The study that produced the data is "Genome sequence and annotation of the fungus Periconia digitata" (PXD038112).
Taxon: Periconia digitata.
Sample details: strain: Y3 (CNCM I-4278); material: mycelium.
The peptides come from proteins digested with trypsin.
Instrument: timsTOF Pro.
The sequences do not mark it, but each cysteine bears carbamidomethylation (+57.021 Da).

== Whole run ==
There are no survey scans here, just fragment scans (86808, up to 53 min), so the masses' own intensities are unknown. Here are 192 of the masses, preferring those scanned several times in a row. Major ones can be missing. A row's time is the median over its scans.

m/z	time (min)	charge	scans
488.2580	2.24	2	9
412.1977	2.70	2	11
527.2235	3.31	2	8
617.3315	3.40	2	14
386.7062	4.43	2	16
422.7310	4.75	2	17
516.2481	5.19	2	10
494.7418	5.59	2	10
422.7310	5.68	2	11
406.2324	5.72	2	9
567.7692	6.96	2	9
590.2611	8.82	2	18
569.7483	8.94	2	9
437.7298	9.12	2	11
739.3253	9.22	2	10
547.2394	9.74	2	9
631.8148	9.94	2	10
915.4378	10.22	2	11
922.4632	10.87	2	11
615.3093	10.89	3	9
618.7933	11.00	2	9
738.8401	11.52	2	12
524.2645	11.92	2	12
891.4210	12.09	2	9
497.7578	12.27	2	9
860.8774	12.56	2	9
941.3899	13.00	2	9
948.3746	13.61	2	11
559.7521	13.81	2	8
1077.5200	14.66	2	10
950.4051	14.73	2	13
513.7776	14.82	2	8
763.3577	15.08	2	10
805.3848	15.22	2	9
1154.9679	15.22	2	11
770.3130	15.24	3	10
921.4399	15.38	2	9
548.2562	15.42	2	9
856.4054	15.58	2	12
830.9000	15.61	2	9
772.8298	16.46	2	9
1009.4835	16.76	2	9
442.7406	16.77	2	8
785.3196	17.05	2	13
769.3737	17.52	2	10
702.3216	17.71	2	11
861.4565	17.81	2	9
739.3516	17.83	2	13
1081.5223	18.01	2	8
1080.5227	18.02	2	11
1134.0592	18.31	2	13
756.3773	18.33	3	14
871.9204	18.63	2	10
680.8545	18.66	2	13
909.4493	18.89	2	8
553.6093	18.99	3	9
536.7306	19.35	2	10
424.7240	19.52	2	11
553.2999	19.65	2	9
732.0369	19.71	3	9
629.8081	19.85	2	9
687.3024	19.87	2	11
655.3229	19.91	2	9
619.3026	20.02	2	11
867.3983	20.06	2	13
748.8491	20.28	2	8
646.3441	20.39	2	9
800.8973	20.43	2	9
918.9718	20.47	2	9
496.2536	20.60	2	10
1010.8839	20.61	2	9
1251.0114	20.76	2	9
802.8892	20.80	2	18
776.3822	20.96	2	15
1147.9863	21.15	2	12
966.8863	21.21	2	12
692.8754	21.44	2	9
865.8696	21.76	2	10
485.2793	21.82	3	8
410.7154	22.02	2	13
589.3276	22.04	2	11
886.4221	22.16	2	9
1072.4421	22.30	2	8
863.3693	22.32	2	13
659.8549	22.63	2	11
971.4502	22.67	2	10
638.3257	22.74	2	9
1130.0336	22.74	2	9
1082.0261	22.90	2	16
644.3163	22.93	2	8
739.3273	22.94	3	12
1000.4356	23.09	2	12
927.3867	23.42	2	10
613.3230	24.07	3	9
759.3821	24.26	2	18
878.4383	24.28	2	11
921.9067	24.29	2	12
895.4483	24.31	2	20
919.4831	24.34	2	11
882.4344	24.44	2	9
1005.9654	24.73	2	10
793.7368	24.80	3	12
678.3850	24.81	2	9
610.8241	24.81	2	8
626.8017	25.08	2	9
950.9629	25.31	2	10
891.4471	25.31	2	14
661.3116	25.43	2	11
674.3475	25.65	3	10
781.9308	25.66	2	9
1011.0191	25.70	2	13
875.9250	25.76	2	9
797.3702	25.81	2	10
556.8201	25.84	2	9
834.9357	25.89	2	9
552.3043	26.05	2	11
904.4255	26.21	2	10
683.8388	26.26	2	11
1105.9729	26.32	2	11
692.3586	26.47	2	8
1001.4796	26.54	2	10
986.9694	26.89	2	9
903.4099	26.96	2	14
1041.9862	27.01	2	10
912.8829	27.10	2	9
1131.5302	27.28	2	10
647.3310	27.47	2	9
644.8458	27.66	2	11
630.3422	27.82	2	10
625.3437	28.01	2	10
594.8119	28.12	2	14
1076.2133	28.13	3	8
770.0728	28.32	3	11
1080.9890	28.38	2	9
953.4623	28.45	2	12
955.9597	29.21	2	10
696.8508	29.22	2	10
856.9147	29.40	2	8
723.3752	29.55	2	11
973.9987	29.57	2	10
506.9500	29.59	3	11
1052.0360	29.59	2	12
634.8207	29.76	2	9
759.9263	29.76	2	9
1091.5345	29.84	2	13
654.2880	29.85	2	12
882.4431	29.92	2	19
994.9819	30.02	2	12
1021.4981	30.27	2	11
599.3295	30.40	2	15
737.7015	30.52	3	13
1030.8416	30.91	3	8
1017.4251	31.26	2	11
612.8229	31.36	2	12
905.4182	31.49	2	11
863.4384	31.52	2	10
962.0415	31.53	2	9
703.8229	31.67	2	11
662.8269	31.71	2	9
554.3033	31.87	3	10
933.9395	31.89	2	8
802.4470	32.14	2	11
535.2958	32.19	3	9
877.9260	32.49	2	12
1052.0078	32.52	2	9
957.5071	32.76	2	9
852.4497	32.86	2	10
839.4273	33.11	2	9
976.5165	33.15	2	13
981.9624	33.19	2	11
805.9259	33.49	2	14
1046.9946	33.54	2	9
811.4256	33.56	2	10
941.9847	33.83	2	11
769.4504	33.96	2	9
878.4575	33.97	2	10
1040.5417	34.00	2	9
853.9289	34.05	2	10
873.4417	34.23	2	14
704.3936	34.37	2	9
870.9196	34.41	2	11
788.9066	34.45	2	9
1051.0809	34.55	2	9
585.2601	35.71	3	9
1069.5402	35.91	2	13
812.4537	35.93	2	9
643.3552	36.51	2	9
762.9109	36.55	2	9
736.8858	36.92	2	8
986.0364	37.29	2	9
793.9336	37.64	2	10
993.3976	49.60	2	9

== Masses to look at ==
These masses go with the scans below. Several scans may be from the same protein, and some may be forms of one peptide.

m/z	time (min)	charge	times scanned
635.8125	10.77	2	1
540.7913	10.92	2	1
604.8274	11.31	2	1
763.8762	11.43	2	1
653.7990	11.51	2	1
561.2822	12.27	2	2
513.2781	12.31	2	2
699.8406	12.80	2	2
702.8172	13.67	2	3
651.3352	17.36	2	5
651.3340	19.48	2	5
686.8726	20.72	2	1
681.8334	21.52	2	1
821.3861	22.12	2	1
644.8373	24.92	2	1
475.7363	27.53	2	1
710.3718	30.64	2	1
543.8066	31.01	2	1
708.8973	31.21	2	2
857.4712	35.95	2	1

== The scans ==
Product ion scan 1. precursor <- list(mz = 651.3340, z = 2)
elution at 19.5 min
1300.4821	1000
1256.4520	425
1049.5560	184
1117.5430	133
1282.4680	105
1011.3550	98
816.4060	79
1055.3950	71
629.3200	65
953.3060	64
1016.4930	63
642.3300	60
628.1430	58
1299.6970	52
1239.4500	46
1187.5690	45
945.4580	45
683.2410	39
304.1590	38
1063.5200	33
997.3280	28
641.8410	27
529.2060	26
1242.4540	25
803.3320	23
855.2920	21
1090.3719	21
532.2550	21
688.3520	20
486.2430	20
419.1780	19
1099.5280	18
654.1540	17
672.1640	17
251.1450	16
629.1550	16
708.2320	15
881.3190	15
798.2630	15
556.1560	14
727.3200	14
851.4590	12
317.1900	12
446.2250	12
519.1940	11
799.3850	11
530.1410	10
Call: LATAEQELEAAR [90%]
From: Uncharacterized protein (PDIGIT_LOCUS12664, A0A9W4UPK0)
Peak labels:
| m/z | ion |
|---|---|
| 317.1900 | y3 |
| 446.2250 | y4 |
| 688.3520 | y6 |
| 816.4060 | y7 |
| 945.4580 | y8 |
| 1016.4930 | y9 |
| 1117.5430 | y10 |
| 486.2430 | b5 |
| 799.3850 | y7-17 |
| 1099.5280 | y10-18 |
| 642.3300 | parent-18^2 |

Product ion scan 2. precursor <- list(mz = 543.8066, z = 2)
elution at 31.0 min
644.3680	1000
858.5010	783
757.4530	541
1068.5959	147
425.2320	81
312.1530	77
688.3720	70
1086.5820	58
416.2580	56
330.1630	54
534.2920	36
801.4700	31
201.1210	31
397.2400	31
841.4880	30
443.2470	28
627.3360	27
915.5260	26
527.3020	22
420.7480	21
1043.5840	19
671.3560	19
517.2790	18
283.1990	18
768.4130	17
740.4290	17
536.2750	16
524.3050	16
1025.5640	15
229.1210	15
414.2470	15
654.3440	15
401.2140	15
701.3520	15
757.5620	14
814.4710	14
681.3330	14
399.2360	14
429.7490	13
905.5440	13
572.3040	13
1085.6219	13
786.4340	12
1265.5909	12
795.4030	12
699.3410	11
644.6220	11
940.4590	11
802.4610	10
Call: DLTIVELQR [99%]
From: Uncharacterized protein (PDIGIT_LOCUS12664, A0A9W4UPK0)
Peak labels:
| m/z | ion |
|---|---|
| 416.2580 | y3 |
| 644.3680 | y5 |
| 757.4530 | y6 |
| 858.5010 | y7 |
| 429.7490 | y7^2 |
| 330.1630 | b3 |
| 443.2470 | b4 |
| 671.3560 | b6 |
| 399.2360 | y3-17 |
| 627.3360 | y5-17 |
| 740.4290 | y6-17 |
| 420.7480 | y7-18^2 |
| 312.1530 | b3-18 |
| 425.2320 | b4-18 |
| 524.3050 | b5-18 |
| 201.1210 | a2 |

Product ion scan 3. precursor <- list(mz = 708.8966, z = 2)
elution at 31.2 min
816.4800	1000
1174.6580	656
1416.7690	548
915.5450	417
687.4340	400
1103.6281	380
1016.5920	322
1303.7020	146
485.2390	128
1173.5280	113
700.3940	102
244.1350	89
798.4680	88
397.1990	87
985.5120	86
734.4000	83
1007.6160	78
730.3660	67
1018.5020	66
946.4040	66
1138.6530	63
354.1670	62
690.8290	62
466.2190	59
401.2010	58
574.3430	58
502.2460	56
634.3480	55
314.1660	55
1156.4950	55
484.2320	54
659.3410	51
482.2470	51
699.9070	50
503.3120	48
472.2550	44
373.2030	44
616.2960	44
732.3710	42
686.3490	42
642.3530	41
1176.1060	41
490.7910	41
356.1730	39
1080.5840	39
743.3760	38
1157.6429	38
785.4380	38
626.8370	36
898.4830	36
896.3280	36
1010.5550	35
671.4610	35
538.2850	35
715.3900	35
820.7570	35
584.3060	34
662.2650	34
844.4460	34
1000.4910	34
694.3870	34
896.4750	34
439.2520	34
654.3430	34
Call: LEASTVELAALTAK [99%]
From: Uncharacterized protein (PDIGIT_LOCUS12664, A0A9W4UPK0)
Peak labels:
| m/z | ion |
|---|---|
| 503.3120 | y5 |
| 687.4340 | y7 |
| 816.4800 | y8 |
| 915.5450 | y9 |
| 1016.5920 | y10 |
| 1103.6281 | y11 |
| 1174.6580 | y12 |
| 1303.7020 | y13 |
| 314.1660 | b3 |
| 401.2010 | b4 |
| 502.2460 | b5 |
| 730.3660 | b7 |
| 985.5120 | b10 |
| 798.4680 | y8-18 |
| 1157.6429 | y12-17 |
| 484.2320 | b5-18 |
| 896.4750 | b9-18 |
| 1080.5840 | b11-18 |
| 373.2030 | a4 |

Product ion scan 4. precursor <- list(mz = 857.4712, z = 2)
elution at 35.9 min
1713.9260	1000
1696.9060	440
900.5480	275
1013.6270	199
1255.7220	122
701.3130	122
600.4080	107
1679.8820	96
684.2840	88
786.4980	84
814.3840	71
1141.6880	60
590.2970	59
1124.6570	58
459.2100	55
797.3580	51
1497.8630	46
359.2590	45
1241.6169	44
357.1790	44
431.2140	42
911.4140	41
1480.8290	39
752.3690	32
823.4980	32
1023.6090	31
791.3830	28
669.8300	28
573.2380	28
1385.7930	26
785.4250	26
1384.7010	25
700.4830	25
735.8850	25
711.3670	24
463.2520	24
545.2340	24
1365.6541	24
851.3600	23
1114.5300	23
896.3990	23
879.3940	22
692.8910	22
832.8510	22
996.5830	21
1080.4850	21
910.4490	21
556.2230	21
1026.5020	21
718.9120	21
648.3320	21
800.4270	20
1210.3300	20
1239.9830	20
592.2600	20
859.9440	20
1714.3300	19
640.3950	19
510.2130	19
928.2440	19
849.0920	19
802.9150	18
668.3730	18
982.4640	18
Call: TDLENQLNSVQLLVK [99%]
From: Uncharacterized protein (PDIGIT_LOCUS12664, A0A9W4UPK0)
Peak labels:
| m/z | ion |
|---|---|
| 359.2590 | y3 |
| 600.4080 | y5 |
| 786.4980 | y7 |
| 900.5480 | y8 |
| 1013.6270 | y9 |
| 1141.6880 | y10 |
| 1255.7220 | y11 |
| 692.8910 | y12^2 |
| 1497.8630 | y13 |
| 459.2100 | b4 |
| 573.2380 | b5 |
| 701.3130 | b6 |
| 814.3840 | b7 |
| 1114.5300 | b10 |
| 1124.6570 | y10-17 |
| 1480.8290 | y13-17 |
| 556.2230 | b5-17 |
| 684.2840 | b6-17 |
| 797.3580 | b7-17 |
| 911.4140 | b8-17 |
| 431.2140 | a4 |
| 1713.9260 | parent |

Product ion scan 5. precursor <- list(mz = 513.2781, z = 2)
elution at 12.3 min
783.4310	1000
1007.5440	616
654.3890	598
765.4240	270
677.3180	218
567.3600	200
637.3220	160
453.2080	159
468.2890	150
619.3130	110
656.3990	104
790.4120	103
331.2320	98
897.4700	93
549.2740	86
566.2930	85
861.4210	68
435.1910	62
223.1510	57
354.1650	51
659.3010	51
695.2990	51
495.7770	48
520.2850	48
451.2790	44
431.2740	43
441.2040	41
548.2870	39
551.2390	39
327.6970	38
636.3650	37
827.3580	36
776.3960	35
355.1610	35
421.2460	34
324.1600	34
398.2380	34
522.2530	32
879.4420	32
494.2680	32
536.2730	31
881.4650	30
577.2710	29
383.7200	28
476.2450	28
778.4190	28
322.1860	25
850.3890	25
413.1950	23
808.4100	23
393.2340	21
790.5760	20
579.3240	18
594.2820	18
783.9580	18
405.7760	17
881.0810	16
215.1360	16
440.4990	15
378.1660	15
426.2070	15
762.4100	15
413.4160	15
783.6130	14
Call: ELESVHIAK [99%]
From: Uncharacterized protein (PDIGIT_LOCUS12664, A0A9W4UPK0)
Peak labels:
| m/z | ion |
|---|---|
| 331.2320 | y3 |
| 468.2890 | y4 |
| 567.3600 | y5 |
| 654.3890 | y6 |
| 327.6970 | y6^2 |
| 783.4310 | y7 |
| 808.4100 | b7 |
| 879.4420 | b8 |
| 765.4240 | y7-18 |
| 354.1650 | b3-18 |
| 677.3180 | b6-18 |
| 790.4120 | b7-18 |
| 215.1360 | a2 |
| 322.1860 | internal HIA |
| 453.2080 | internal ESVH |

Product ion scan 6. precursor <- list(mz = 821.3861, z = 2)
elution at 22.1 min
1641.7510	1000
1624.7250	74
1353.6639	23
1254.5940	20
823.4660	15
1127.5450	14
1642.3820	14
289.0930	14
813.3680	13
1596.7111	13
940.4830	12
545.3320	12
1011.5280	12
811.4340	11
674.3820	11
Call: CQVQDAEHELGSLR [90%]
From: Uncharacterized protein (PDIGIT_LOCUS12664, A0A9W4UPK0)
Peak labels:
| m/z | ion |
|---|---|
| 545.3320 | y5 |
| 674.3820 | y6 |
| 811.4340 | y7 |
| 940.4830 | y8 |
| 1011.5280 | y9 |
| 1254.5940 | y11 |
| 1353.6639 | y12 |
| 289.0930 | b2 |
| 1641.7510 | parent |

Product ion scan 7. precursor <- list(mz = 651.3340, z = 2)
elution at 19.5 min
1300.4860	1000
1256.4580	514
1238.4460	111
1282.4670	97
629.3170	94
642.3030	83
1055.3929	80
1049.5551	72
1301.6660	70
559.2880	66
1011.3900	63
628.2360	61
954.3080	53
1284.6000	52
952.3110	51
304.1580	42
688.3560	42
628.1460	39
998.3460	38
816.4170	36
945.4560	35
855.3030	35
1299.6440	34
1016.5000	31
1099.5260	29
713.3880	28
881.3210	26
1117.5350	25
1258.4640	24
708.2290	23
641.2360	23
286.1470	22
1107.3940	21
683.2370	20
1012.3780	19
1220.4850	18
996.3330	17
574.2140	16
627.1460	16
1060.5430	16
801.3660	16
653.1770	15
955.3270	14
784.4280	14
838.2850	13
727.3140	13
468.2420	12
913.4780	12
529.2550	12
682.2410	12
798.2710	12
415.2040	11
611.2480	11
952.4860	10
Same precursor as scan 1 and at about the same time. Shared peaks include that scan's y6, y7, y8, y9 and y10.
Call: LATAEQELEAAR [90%]
From: Uncharacterized protein (PDIGIT_LOCUS12664, A0A9W4UPK0)
Peak labels:
| m/z | ion |
|---|---|
| 688.3560 | y6 |
| 816.4170 | y7 |
| 945.4560 | y8 |
| 1016.5000 | y9 |
| 1117.5350 | y10 |
| 559.2880 | y10^2 |
| 1099.5260 | y10-18 |
| 468.2420 | b5-18 |
| 1301.6660 | parent |

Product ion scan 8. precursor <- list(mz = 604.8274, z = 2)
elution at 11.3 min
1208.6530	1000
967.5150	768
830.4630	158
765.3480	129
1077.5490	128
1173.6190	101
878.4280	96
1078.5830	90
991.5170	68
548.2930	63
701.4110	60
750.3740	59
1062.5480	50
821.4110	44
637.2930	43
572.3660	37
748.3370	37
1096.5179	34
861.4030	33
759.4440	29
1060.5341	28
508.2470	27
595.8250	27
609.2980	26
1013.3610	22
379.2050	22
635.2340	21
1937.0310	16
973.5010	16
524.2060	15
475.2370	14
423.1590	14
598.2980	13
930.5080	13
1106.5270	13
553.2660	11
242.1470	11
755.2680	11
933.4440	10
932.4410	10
Call: IQHEEQLLAK [99%]
From: Uncharacterized protein (PDIGIT_LOCUS12664, A0A9W4UPK0)
Peak labels:
| m/z | ion |
|---|---|
| 572.3660 | y5 |
| 701.4110 | y6 |
| 830.4630 | y7 |
| 967.5150 | y8 |
| 548.2930 | y9^2 |
| 242.1470 | b2 |
| 379.2050 | b3 |
| 508.2470 | b4 |
| 637.2930 | b5 |
| 765.3480 | b6 |
| 878.4280 | b7 |
| 991.5170 | b8 |
| 1062.5480 | b9 |
| 1077.5490 | y9-18 |
| 861.4030 | b7-17 |
| 973.5010 | b8-18 |
| 609.2980 | a5 |
| 595.8250 | parent-18^2 |
| 1208.6530 | parent |
| 524.2060 | internal QHEE |

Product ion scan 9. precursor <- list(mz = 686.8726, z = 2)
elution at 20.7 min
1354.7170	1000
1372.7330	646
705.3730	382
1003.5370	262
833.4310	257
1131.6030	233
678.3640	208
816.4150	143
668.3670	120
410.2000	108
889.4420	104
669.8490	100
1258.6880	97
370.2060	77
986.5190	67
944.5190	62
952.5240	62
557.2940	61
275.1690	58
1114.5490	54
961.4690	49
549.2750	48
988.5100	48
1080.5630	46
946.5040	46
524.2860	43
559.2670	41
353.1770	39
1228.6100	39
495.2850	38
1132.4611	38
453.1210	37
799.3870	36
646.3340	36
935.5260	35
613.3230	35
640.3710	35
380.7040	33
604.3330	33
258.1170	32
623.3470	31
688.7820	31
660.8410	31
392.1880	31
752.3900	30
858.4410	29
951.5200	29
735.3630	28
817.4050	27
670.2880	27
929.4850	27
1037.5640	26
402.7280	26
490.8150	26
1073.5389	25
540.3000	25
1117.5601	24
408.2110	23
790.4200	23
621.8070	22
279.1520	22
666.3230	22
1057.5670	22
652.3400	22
Call: QLQGLQTSLEQK [99%]
From: Uncharacterized protein (PDIGIT_LOCUS12664, A0A9W4UPK0)
Peak labels:
| m/z | ion |
|---|---|
| 275.1690 | y2 |
| 604.3330 | y5 |
| 705.3730 | y6 |
| 833.4310 | y7 |
| 946.5040 | y8 |
| 1003.5370 | y9 |
| 1131.6030 | y10 |
| 370.2060 | b3 |
| 668.3670 | b6 |
| 816.4150 | y7-17 |
| 408.2110 | y7-18^2 |
| 929.4850 | y8-17 |
| 986.5190 | y9-17 |
| 557.2940 | y10-18^2 |
| 353.1770 | b3-17 |
| 410.2000 | b4-17 |
| 752.3900 | b7-17 |
| 951.5200 | b9-18 |
| 1080.5630 | b10-18 |
| 640.3710 | a6 |
| 678.3640 | parent-17^2 |
| 1372.7330 | parent |

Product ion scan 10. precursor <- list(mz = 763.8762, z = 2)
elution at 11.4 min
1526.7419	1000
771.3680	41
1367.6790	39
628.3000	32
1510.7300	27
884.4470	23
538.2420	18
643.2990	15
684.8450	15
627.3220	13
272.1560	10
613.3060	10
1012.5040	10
Call: SALQDQLSANQHSK [90%]
From: Uncharacterized protein (PDIGIT_LOCUS12664, A0A9W4UPK0)
Peak labels:
| m/z | ion |
|---|---|
| 613.3060 | y5 |
| 771.3680 | y7 |
| 884.4470 | y8 |
| 1012.5040 | y9 |
| 628.3000 | y11^2 |
| 684.8450 | y12^2 |
| 272.1560 | b3 |
| 643.2990 | b6 |
| 1526.7419 | parent |

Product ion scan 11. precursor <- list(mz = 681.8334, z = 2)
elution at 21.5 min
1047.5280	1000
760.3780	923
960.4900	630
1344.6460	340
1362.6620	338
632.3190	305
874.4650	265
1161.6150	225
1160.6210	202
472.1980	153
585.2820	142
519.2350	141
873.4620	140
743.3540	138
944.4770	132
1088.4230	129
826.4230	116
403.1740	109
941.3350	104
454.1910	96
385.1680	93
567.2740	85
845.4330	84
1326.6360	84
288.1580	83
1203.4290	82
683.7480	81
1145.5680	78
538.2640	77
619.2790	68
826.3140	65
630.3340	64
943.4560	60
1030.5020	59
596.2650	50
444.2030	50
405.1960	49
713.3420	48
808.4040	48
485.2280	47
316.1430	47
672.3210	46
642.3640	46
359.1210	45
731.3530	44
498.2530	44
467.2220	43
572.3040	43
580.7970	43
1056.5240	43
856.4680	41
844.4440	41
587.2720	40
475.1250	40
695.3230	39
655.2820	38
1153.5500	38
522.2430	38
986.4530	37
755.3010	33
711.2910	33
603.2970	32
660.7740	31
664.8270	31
Call: SDLSSIQINEEK [99%]
From: Uncharacterized protein (PDIGIT_LOCUS12664, A0A9W4UPK0)
Peak labels:
| m/z | ion |
|---|---|
| 405.1960 | y3 |
| 519.2350 | y4 |
| 632.3190 | y5 |
| 760.3780 | y6 |
| 873.4620 | y7 |
| 960.4900 | y8 |
| 1047.5280 | y9 |
| 1160.6210 | y10 |
| 580.7970 | y10^2 |
| 316.1430 | b3 |
| 403.1740 | b4 |
| 603.2970 | b6 |
| 731.3530 | b7 |
| 844.4440 | b8 |
| 743.3540 | y6-17 |
| 943.4560 | y8-17 |
| 1030.5020 | y9-17 |
| 572.3040 | y10-17^2 |
| 385.1680 | b4-18 |
| 472.1980 | b5-18 |
| 585.2820 | b6-18 |
| 713.3420 | b7-18 |
| 826.4230 | b8-18 |
| 288.1580 | a3 |
| 1362.6620 | parent |
| 1161.6150 | y10 M+1 |

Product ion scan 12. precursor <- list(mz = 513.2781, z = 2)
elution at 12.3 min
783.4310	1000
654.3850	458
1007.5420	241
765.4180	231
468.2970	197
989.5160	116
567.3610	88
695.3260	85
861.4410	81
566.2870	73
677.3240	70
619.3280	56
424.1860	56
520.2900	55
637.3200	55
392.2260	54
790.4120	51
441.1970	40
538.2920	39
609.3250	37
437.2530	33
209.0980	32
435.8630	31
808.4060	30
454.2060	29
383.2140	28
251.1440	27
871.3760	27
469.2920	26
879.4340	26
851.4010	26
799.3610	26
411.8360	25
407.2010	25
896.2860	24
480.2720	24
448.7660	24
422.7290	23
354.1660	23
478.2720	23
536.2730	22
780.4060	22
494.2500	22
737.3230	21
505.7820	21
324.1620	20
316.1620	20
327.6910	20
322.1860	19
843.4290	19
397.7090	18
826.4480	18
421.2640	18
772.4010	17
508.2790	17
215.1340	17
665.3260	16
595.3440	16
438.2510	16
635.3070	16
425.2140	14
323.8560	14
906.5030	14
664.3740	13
The same precursor as scan 5 and at about the same time. Recurring here: that scan's b7, y4, y5, y6 and y7.
Call: ELESVHIAK [99%]
From: Uncharacterized protein (PDIGIT_LOCUS12664, A0A9W4UPK0)
Peak labels:
| m/z | ion |
|---|---|
| 468.2970 | y4 |
| 567.3610 | y5 |
| 654.3850 | y6 |
| 783.4310 | y7 |
| 392.2260 | y7^2 |
| 448.7660 | y8^2 |
| 695.3260 | b6 |
| 808.4060 | b7 |
| 765.4180 | y7-18 |
| 383.2140 | y7-18^2 |
| 354.1660 | b3-18 |
| 441.1970 | b4-18 |
| 677.3240 | b6-18 |
| 790.4120 | b7-18 |
| 861.4410 | b8-18 |
| 322.1860 | internal HIA |

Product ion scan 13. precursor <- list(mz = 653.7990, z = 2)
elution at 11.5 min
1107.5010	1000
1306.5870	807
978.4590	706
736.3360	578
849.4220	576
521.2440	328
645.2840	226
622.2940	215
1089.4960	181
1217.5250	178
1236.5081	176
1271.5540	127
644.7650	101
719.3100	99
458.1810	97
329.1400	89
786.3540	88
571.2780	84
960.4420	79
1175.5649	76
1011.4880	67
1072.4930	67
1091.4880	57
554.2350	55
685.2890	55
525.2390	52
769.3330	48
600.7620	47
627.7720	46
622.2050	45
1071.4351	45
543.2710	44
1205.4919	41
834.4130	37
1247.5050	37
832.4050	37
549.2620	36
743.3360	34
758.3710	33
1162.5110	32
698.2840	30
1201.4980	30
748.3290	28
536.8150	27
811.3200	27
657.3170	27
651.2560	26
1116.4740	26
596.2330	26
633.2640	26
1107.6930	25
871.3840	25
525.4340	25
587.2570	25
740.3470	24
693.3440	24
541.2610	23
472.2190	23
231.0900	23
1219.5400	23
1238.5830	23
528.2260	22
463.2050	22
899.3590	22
Call: AQEELNTMQSR [99%]
From: Uncharacterized protein (PDIGIT_LOCUS12664, A0A9W4UPK0)
Peak labels:
| m/z | ion |
|---|---|
| 521.2440 | y4 |
| 622.2940 | y5 |
| 736.3360 | y6 |
| 849.4220 | y7 |
| 978.4590 | y8 |
| 1107.5010 | y9 |
| 329.1400 | b3 |
| 458.1810 | b4 |
| 571.2780 | b5 |
| 786.3540 | b7 |
| 719.3100 | y6-17 |
| 832.4050 | y7-17 |
| 960.4420 | y8-18 |
| 1089.4960 | y9-18 |
| 1217.5250 | y10-18 |
| 554.2350 | b5-17 |
| 769.3330 | b7-17 |
| 543.2710 | a5 |
| 645.2840 | parent-17^2 |
| 1306.5870 | parent |

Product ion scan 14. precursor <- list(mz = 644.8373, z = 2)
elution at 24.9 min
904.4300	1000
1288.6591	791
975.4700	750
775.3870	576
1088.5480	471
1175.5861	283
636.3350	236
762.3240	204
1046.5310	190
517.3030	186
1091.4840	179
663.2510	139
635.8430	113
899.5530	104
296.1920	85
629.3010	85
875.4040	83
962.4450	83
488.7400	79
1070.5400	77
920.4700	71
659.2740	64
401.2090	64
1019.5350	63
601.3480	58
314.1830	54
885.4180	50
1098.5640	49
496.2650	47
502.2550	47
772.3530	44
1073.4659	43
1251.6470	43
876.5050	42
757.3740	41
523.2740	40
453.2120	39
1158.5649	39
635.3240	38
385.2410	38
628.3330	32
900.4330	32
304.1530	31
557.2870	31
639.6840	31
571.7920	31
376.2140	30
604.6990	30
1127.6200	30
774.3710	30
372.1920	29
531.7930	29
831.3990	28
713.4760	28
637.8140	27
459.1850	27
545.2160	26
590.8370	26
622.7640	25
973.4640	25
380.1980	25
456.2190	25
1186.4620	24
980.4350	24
Call: LSLAEEEGATLR [99%]
From: Uncharacterized protein (PDIGIT_LOCUS12664, A0A9W4UPK0)
Peak labels:
| m/z | ion |
|---|---|
| 517.3030 | y5 |
| 775.3870 | y7 |
| 904.4300 | y8 |
| 975.4700 | y9 |
| 1088.5480 | y10 |
| 1175.5861 | y11 |
| 385.2410 | b4 |
| 900.4330 | b9 |
| 628.3330 | y6-18 |
| 757.3740 | y7-18 |
| 1070.5400 | y10-18 |
| 1158.5649 | y11-17 |
| 296.1920 | b3-18 |
| 496.2650 | b5-18 |
| 1288.6591 | parent |

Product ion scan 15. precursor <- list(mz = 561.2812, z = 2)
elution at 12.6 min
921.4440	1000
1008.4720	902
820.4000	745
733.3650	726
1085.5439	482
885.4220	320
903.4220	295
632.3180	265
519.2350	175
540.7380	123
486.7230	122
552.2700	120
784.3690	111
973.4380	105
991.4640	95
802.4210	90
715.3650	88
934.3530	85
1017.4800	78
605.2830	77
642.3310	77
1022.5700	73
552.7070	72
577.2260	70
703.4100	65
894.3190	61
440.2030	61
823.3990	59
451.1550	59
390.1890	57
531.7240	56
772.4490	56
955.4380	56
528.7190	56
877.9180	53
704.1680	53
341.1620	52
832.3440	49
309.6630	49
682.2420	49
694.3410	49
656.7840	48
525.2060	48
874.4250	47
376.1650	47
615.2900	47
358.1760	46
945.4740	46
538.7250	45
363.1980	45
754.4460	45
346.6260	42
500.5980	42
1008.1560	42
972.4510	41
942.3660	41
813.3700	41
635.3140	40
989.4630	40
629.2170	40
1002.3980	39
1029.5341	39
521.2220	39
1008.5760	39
Call: LSTSTLENEK [99%]
From: Uncharacterized protein (PDIGIT_LOCUS12664, A0A9W4UPK0)
Peak labels:
| m/z | ion |
|---|---|
| 519.2350 | y4 |
| 632.3180 | y5 |
| 733.3650 | y6 |
| 820.4000 | y7 |
| 921.4440 | y8 |
| 1008.4720 | y9 |
| 615.2900 | y5-17 |

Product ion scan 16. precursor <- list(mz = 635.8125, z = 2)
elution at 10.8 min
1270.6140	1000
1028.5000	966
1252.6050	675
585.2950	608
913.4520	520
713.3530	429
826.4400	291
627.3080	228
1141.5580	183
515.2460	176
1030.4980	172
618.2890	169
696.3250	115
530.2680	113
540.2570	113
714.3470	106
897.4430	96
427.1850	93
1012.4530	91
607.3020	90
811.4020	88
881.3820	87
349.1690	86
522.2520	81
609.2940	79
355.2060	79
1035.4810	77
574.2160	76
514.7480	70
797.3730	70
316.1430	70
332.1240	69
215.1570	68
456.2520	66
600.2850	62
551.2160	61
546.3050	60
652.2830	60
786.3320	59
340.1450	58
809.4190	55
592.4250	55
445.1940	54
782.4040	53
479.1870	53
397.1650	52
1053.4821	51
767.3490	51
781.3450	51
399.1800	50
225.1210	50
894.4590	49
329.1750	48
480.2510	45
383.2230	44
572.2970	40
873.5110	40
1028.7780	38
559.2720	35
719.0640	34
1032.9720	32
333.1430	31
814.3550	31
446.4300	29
Call: ELDSLQETHAK [99%]
From: Uncharacterized protein (PDIGIT_LOCUS12664, A0A9W4UPK0)
Peak labels:
| m/z | ion |
|---|---|
| 355.2060 | y3 |
| 456.2520 | y4 |
| 585.2950 | y5 |
| 713.3530 | y6 |
| 826.4400 | y7 |
| 913.4520 | y8 |
| 1028.5000 | y9 |
| 514.7480 | y9^2 |
| 1141.5580 | y10 |
| 445.1940 | b4 |
| 1053.4821 | b9 |
| 696.3250 | y6-17 |
| 809.4190 | y7-17 |
| 225.1210 | b2-18 |
| 340.1450 | b3-18 |
| 427.1850 | b4-18 |
| 540.2570 | b5-18 |
| 797.3730 | b7-18 |
| 1035.4810 | b9-18 |
| 627.3080 | parent-17^2 |
| 1270.6140 | parent |

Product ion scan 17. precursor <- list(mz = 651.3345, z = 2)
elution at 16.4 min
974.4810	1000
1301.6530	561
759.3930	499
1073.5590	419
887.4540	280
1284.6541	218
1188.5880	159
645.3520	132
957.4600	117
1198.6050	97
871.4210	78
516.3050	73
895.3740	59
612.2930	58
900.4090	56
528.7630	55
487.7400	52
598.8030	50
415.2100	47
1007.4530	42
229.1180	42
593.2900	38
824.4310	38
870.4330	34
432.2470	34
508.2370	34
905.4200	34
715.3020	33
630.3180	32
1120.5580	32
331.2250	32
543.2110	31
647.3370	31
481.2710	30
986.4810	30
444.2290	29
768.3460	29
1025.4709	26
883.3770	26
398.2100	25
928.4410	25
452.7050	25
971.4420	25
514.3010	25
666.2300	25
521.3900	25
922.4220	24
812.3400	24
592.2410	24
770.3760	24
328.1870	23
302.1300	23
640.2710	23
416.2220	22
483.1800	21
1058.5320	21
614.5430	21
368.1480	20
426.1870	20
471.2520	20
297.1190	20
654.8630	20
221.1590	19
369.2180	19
Call: LDVSQNENAALK [99%]
From: Uncharacterized protein (PDIGIT_LOCUS12664, A0A9W4UPK0)
Peak labels:
| m/z | ion |
|---|---|
| 516.3050 | y5 |
| 645.3520 | y6 |
| 759.3930 | y7 |
| 887.4540 | y8 |
| 444.2290 | y8^2 |
| 974.4810 | y9 |
| 487.7400 | y9^2 |
| 1073.5590 | y10 |
| 1188.5880 | y11 |
| 229.1180 | b2 |
| 328.1870 | b3 |
| 900.4090 | b8 |
| 971.4420 | b9 |
| 870.4330 | y8-17 |
| 957.4600 | y9-17 |
| 528.7630 | y10-17^2 |
| 768.3460 | b7-18 |
| 883.3770 | b8-17 |
| 1025.4709 | b10-17 |

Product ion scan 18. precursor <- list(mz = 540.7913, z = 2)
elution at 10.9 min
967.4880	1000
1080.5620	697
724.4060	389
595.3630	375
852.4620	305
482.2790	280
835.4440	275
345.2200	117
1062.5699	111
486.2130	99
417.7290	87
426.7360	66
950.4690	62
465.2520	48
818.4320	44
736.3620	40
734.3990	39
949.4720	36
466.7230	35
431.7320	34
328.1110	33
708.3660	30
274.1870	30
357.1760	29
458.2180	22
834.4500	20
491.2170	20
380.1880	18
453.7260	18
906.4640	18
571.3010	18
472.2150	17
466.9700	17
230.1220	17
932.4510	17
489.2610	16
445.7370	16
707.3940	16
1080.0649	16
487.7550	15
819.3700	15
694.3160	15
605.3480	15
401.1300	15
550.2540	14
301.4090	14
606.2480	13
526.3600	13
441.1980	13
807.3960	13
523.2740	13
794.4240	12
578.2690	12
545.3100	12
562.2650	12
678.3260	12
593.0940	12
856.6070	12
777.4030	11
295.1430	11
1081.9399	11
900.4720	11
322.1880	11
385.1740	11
Call: IDQELHAVR [99%]
From: Uncharacterized protein (PDIGIT_LOCUS12664, A0A9W4UPK0)
Peak labels:
| m/z | ion |
|---|---|
| 274.1870 | y2 |
| 345.2200 | y3 |
| 482.2790 | y4 |
| 595.3630 | y5 |
| 724.4060 | y6 |
| 852.4620 | y7 |
| 426.7360 | y7^2 |
| 967.4880 | y8 |
| 357.1760 | b3 |
| 486.2130 | b4 |
| 736.3620 | b6 |
| 807.3960 | b7 |
| 906.4640 | b8 |
| 465.2520 | y4-17 |
| 834.4500 | y7-18 |
| 835.4440 | y7-17 |
| 417.7290 | y7-18^2 |
| 949.4720 | y8-18 |
| 950.4690 | y8-17 |
| 708.3660 | a6 |
| 322.1880 | internal LHA |
| 380.1880 | internal ELH |

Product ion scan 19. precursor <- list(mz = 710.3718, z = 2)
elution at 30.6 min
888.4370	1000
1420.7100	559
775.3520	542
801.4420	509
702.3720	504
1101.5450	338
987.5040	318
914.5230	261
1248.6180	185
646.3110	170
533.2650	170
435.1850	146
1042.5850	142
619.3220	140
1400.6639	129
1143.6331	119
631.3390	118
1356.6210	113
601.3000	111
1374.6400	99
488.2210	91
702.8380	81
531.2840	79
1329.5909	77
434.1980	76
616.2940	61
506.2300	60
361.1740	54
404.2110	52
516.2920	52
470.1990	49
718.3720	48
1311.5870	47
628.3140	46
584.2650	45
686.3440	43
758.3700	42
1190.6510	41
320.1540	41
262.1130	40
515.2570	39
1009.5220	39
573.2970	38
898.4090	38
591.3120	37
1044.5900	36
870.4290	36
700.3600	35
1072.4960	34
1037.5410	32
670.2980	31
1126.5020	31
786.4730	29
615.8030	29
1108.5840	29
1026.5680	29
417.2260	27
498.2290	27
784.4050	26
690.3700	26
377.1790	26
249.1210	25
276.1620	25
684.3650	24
Call: EFTQLVANLQEK [99%]
From: Uncharacterized protein (PDIGIT_LOCUS12664, A0A9W4UPK0)
Peak labels:
| m/z | ion |
|---|---|
| 404.2110 | y3 |
| 631.3390 | y5 |
| 702.3720 | y6 |
| 801.4420 | y7 |
| 914.5230 | y8 |
| 1042.5850 | y9 |
| 1143.6331 | y10 |
| 506.2300 | b4 |
| 718.3720 | b6 |
| 684.3650 | y6-18 |
| 784.4050 | y7-17 |
| 601.3000 | b5-18 |
| 700.3600 | b6-18 |
| 249.1210 | a2 |
| 377.1790 | internal FTQ |

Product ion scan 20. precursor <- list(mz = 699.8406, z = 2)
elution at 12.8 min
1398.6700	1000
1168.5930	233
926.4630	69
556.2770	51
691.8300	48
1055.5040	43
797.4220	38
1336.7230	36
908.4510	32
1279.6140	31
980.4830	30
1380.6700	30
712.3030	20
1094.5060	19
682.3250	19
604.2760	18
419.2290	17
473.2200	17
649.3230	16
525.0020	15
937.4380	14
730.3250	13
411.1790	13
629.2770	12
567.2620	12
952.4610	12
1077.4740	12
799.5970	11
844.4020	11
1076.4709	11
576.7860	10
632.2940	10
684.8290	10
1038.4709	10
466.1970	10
Call: TELEEQLHNASK [99%]
From: Uncharacterized protein (PDIGIT_LOCUS12664, A0A9W4UPK0)
Peak labels:
| m/z | ion |
|---|---|
| 419.2290 | y4 |
| 556.2770 | y5 |
| 797.4220 | y7 |
| 926.4630 | y8 |
| 1055.5040 | y9 |
| 1168.5930 | y10 |
| 649.3230 | y11^2 |
| 473.2200 | b4 |
| 730.3250 | b6 |
| 980.4830 | b8 |
| 1094.5060 | b9 |
| 908.4510 | y8-18 |
| 1038.4709 | y9-17 |
| 1279.6140 | y11-18 |
| 712.3030 | b6-18 |
| 1077.4740 | b9-17 |
| 1398.6700 | parent |

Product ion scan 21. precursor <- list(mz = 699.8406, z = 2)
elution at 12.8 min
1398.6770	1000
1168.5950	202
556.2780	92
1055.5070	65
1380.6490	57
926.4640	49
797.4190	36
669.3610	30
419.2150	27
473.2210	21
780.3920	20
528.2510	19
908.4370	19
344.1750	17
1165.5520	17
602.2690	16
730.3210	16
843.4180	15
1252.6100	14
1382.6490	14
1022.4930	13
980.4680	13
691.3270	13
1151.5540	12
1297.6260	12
The same precursor as scan 20 and at about the same time. Recurring here: that scan's b4, b6, b8, y5, y7, y8, y9 and y10.
Call: TELEEQLHNASK [99%]
From: Uncharacterized protein (PDIGIT_LOCUS12664, A0A9W4UPK0)
Peak labels:
| m/z | ion |
|---|---|
| 419.2150 | y4 |
| 556.2780 | y5 |
| 669.3610 | y6 |
| 797.4190 | y7 |
| 926.4640 | y8 |
| 1055.5070 | y9 |
| 528.2510 | y9^2 |
| 1168.5950 | y10 |
| 1297.6260 | y11 |
| 344.1750 | b3 |
| 473.2210 | b4 |
| 602.2690 | b5 |
| 730.3210 | b6 |
| 843.4180 | b7 |
| 980.4680 | b8 |
| 1165.5520 | b10 |
| 780.3920 | y7-17 |
| 908.4370 | y8-18 |
| 1151.5540 | y10-17 |
| 691.3270 | parent-17^2 |
| 1398.6770 | parent |

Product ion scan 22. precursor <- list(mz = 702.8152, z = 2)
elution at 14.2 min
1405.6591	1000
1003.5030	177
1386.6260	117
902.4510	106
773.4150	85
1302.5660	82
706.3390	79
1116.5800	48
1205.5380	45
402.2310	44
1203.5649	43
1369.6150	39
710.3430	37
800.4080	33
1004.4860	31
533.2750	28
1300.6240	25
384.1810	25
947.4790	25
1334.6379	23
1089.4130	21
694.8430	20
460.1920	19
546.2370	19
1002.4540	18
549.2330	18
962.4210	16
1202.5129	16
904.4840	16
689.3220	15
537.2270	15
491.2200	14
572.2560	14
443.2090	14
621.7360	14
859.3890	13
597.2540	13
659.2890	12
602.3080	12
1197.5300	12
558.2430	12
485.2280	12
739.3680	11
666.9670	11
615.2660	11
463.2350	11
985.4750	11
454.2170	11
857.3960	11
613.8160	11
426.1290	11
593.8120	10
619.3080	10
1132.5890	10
Call: AEIEDHFETASR [55%]
From: Uncharacterized protein (PDIGIT_LOCUS12664, A0A9W4UPK0), if the peptide is right
Peak labels:
| m/z | ion |
|---|---|
| 710.3430 | y6 |
| 962.4210 | y8 |
| 546.2370 | y9^2 |
| 443.2090 | b4 |
| 558.2430 | b5 |
| 572.2560 | b10^2 |
| 537.2270 | y9-18^2 |

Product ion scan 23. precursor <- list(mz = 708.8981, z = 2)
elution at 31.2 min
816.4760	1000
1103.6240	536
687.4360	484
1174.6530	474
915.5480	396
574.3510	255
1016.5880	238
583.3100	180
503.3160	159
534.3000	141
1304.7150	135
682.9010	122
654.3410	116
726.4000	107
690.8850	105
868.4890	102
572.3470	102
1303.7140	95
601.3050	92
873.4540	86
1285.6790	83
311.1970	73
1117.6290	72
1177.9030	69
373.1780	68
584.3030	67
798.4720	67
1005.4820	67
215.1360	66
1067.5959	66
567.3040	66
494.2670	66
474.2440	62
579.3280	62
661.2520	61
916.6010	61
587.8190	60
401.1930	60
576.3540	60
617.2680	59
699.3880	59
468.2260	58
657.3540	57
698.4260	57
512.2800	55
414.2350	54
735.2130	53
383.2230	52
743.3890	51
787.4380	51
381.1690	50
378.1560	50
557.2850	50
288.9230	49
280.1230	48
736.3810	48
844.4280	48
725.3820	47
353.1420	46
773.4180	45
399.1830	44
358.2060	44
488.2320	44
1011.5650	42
The same precursor as scan 3 and at about the same time. Shared peaks include scan 3's y5, y7, y8, y9, y10, y11, y12 and y13.
Call: LEASTVELAALTAK [99%]
From: Uncharacterized protein (PDIGIT_LOCUS12664, A0A9W4UPK0)
Peak labels:
| m/z | ion |
|---|---|
| 503.3160 | y5 |
| 574.3510 | y6 |
| 687.4360 | y7 |
| 816.4760 | y8 |
| 915.5480 | y9 |
| 1016.5880 | y10 |
| 1103.6240 | y11 |
| 1174.6530 | y12 |
| 1303.7140 | y13 |
| 798.4720 | y8-18 |
| 579.3280 | y12-17^2 |
| 1285.6790 | y13-18 |
| 583.3100 | b6-18 |
| 215.1360 | a2 |
| 1304.7150 | y13 M+1 |

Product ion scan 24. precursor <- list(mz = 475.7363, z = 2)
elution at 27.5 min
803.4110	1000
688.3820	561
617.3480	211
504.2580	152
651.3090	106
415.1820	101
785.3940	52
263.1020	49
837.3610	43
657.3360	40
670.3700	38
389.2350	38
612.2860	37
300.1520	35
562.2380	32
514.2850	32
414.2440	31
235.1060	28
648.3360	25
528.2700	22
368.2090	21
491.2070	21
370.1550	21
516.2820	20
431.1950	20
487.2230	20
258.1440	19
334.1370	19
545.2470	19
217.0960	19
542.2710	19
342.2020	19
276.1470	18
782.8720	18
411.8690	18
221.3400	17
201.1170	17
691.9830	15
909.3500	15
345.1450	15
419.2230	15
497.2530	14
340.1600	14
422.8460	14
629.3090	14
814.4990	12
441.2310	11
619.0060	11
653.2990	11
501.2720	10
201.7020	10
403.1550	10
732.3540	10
Call: FDALDLEK [99%]
From: Uncharacterized protein (PDIGIT_LOCUS12664, A0A9W4UPK0)
Peak labels:
| m/z | ion |
|---|---|
| 389.2350 | y3 |
| 504.2580 | y4 |
| 617.3480 | y5 |
| 688.3820 | y6 |
| 803.4110 | y7 |
| 263.1020 | b2 |
| 334.1370 | b3 |
| 562.2380 | b5 |
| 258.1440 | y2-18 |
| 670.3700 | y6-18 |
| 785.3940 | y7-18 |
| 235.1060 | a2 |
| 300.1520 | internal DAL |
| 342.2020 | internal LDL |
| 415.1820 | internal DALD |

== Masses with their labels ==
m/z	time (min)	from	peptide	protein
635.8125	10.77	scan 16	ELDSLQETHAK	Uncharacterized protein (A0A9W4UPK0)
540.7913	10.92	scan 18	IDQELHAVR	Uncharacterized protein (A0A9W4UPK0)
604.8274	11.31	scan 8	IQHEEQLLAK	Uncharacterized protein (A0A9W4UPK0)
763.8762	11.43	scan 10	SALQDQLSANQHSK	Uncharacterized protein (A0A9W4UPK0)
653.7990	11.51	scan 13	AQEELNTMQSR	Uncharacterized protein (A0A9W4UPK0)
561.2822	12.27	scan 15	LSTSTLENEK	Uncharacterized protein (A0A9W4UPK0)
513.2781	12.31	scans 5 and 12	ELESVHIAK	Uncharacterized protein (A0A9W4UPK0)
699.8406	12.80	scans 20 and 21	TELEEQLHNASK	Uncharacterized protein (A0A9W4UPK0)
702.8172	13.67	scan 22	AEIEDHFETASR (uncertain)	Uncharacterized protein (A0A9W4UPK0), if the peptide is right
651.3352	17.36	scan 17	LDVSQNENAALK	Uncharacterized protein (A0A9W4UPK0)
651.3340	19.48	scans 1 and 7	LATAEQELEAAR	Uncharacterized protein (A0A9W4UPK0)
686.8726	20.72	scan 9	QLQGLQTSLEQK	Uncharacterized protein (A0A9W4UPK0)
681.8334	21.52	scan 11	SDLSSIQINEEK	Uncharacterized protein (A0A9W4UPK0)
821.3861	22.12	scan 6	CQVQDAEHELGSLR	Uncharacterized protein (A0A9W4UPK0)
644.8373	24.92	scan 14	LSLAEEEGATLR	Uncharacterized protein (A0A9W4UPK0)
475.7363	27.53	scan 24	FDALDLEK	Uncharacterized protein (A0A9W4UPK0)
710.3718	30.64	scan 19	EFTQLVANLQEK	Uncharacterized protein (A0A9W4UPK0)
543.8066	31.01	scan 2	DLTIVELQR	Uncharacterized protein (A0A9W4UPK0)
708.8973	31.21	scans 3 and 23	LEASTVELAALTAK	Uncharacterized protein (A0A9W4UPK0)
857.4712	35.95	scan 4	TDLENQLNSVQLLVK	Uncharacterized protein (A0A9W4UPK0)

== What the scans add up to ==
- Scans 1, 2, 3, 4, 5, 6, 7, 8, 9, 10, 11, 12, 13, 14, 15, 16, 17, 18, 19, 20, 21, 23 and 24: 19 peptides of Uncharacterized protein (PDIGIT_LOCUS12664, A0A9W4UPK0). These scans cover residues 747-760, 821-832, 879-886, 935-944, 952-960, 991-1004, 1040-1065, 1083-1097, 1116-1136, 1141-1151, 1208-1219, 1284-1294, 1306-1317, 1421-1432, 1449-1458, 1481-1489 and 1514-1525 of its 1773 residues. Scan 22 may belong here too.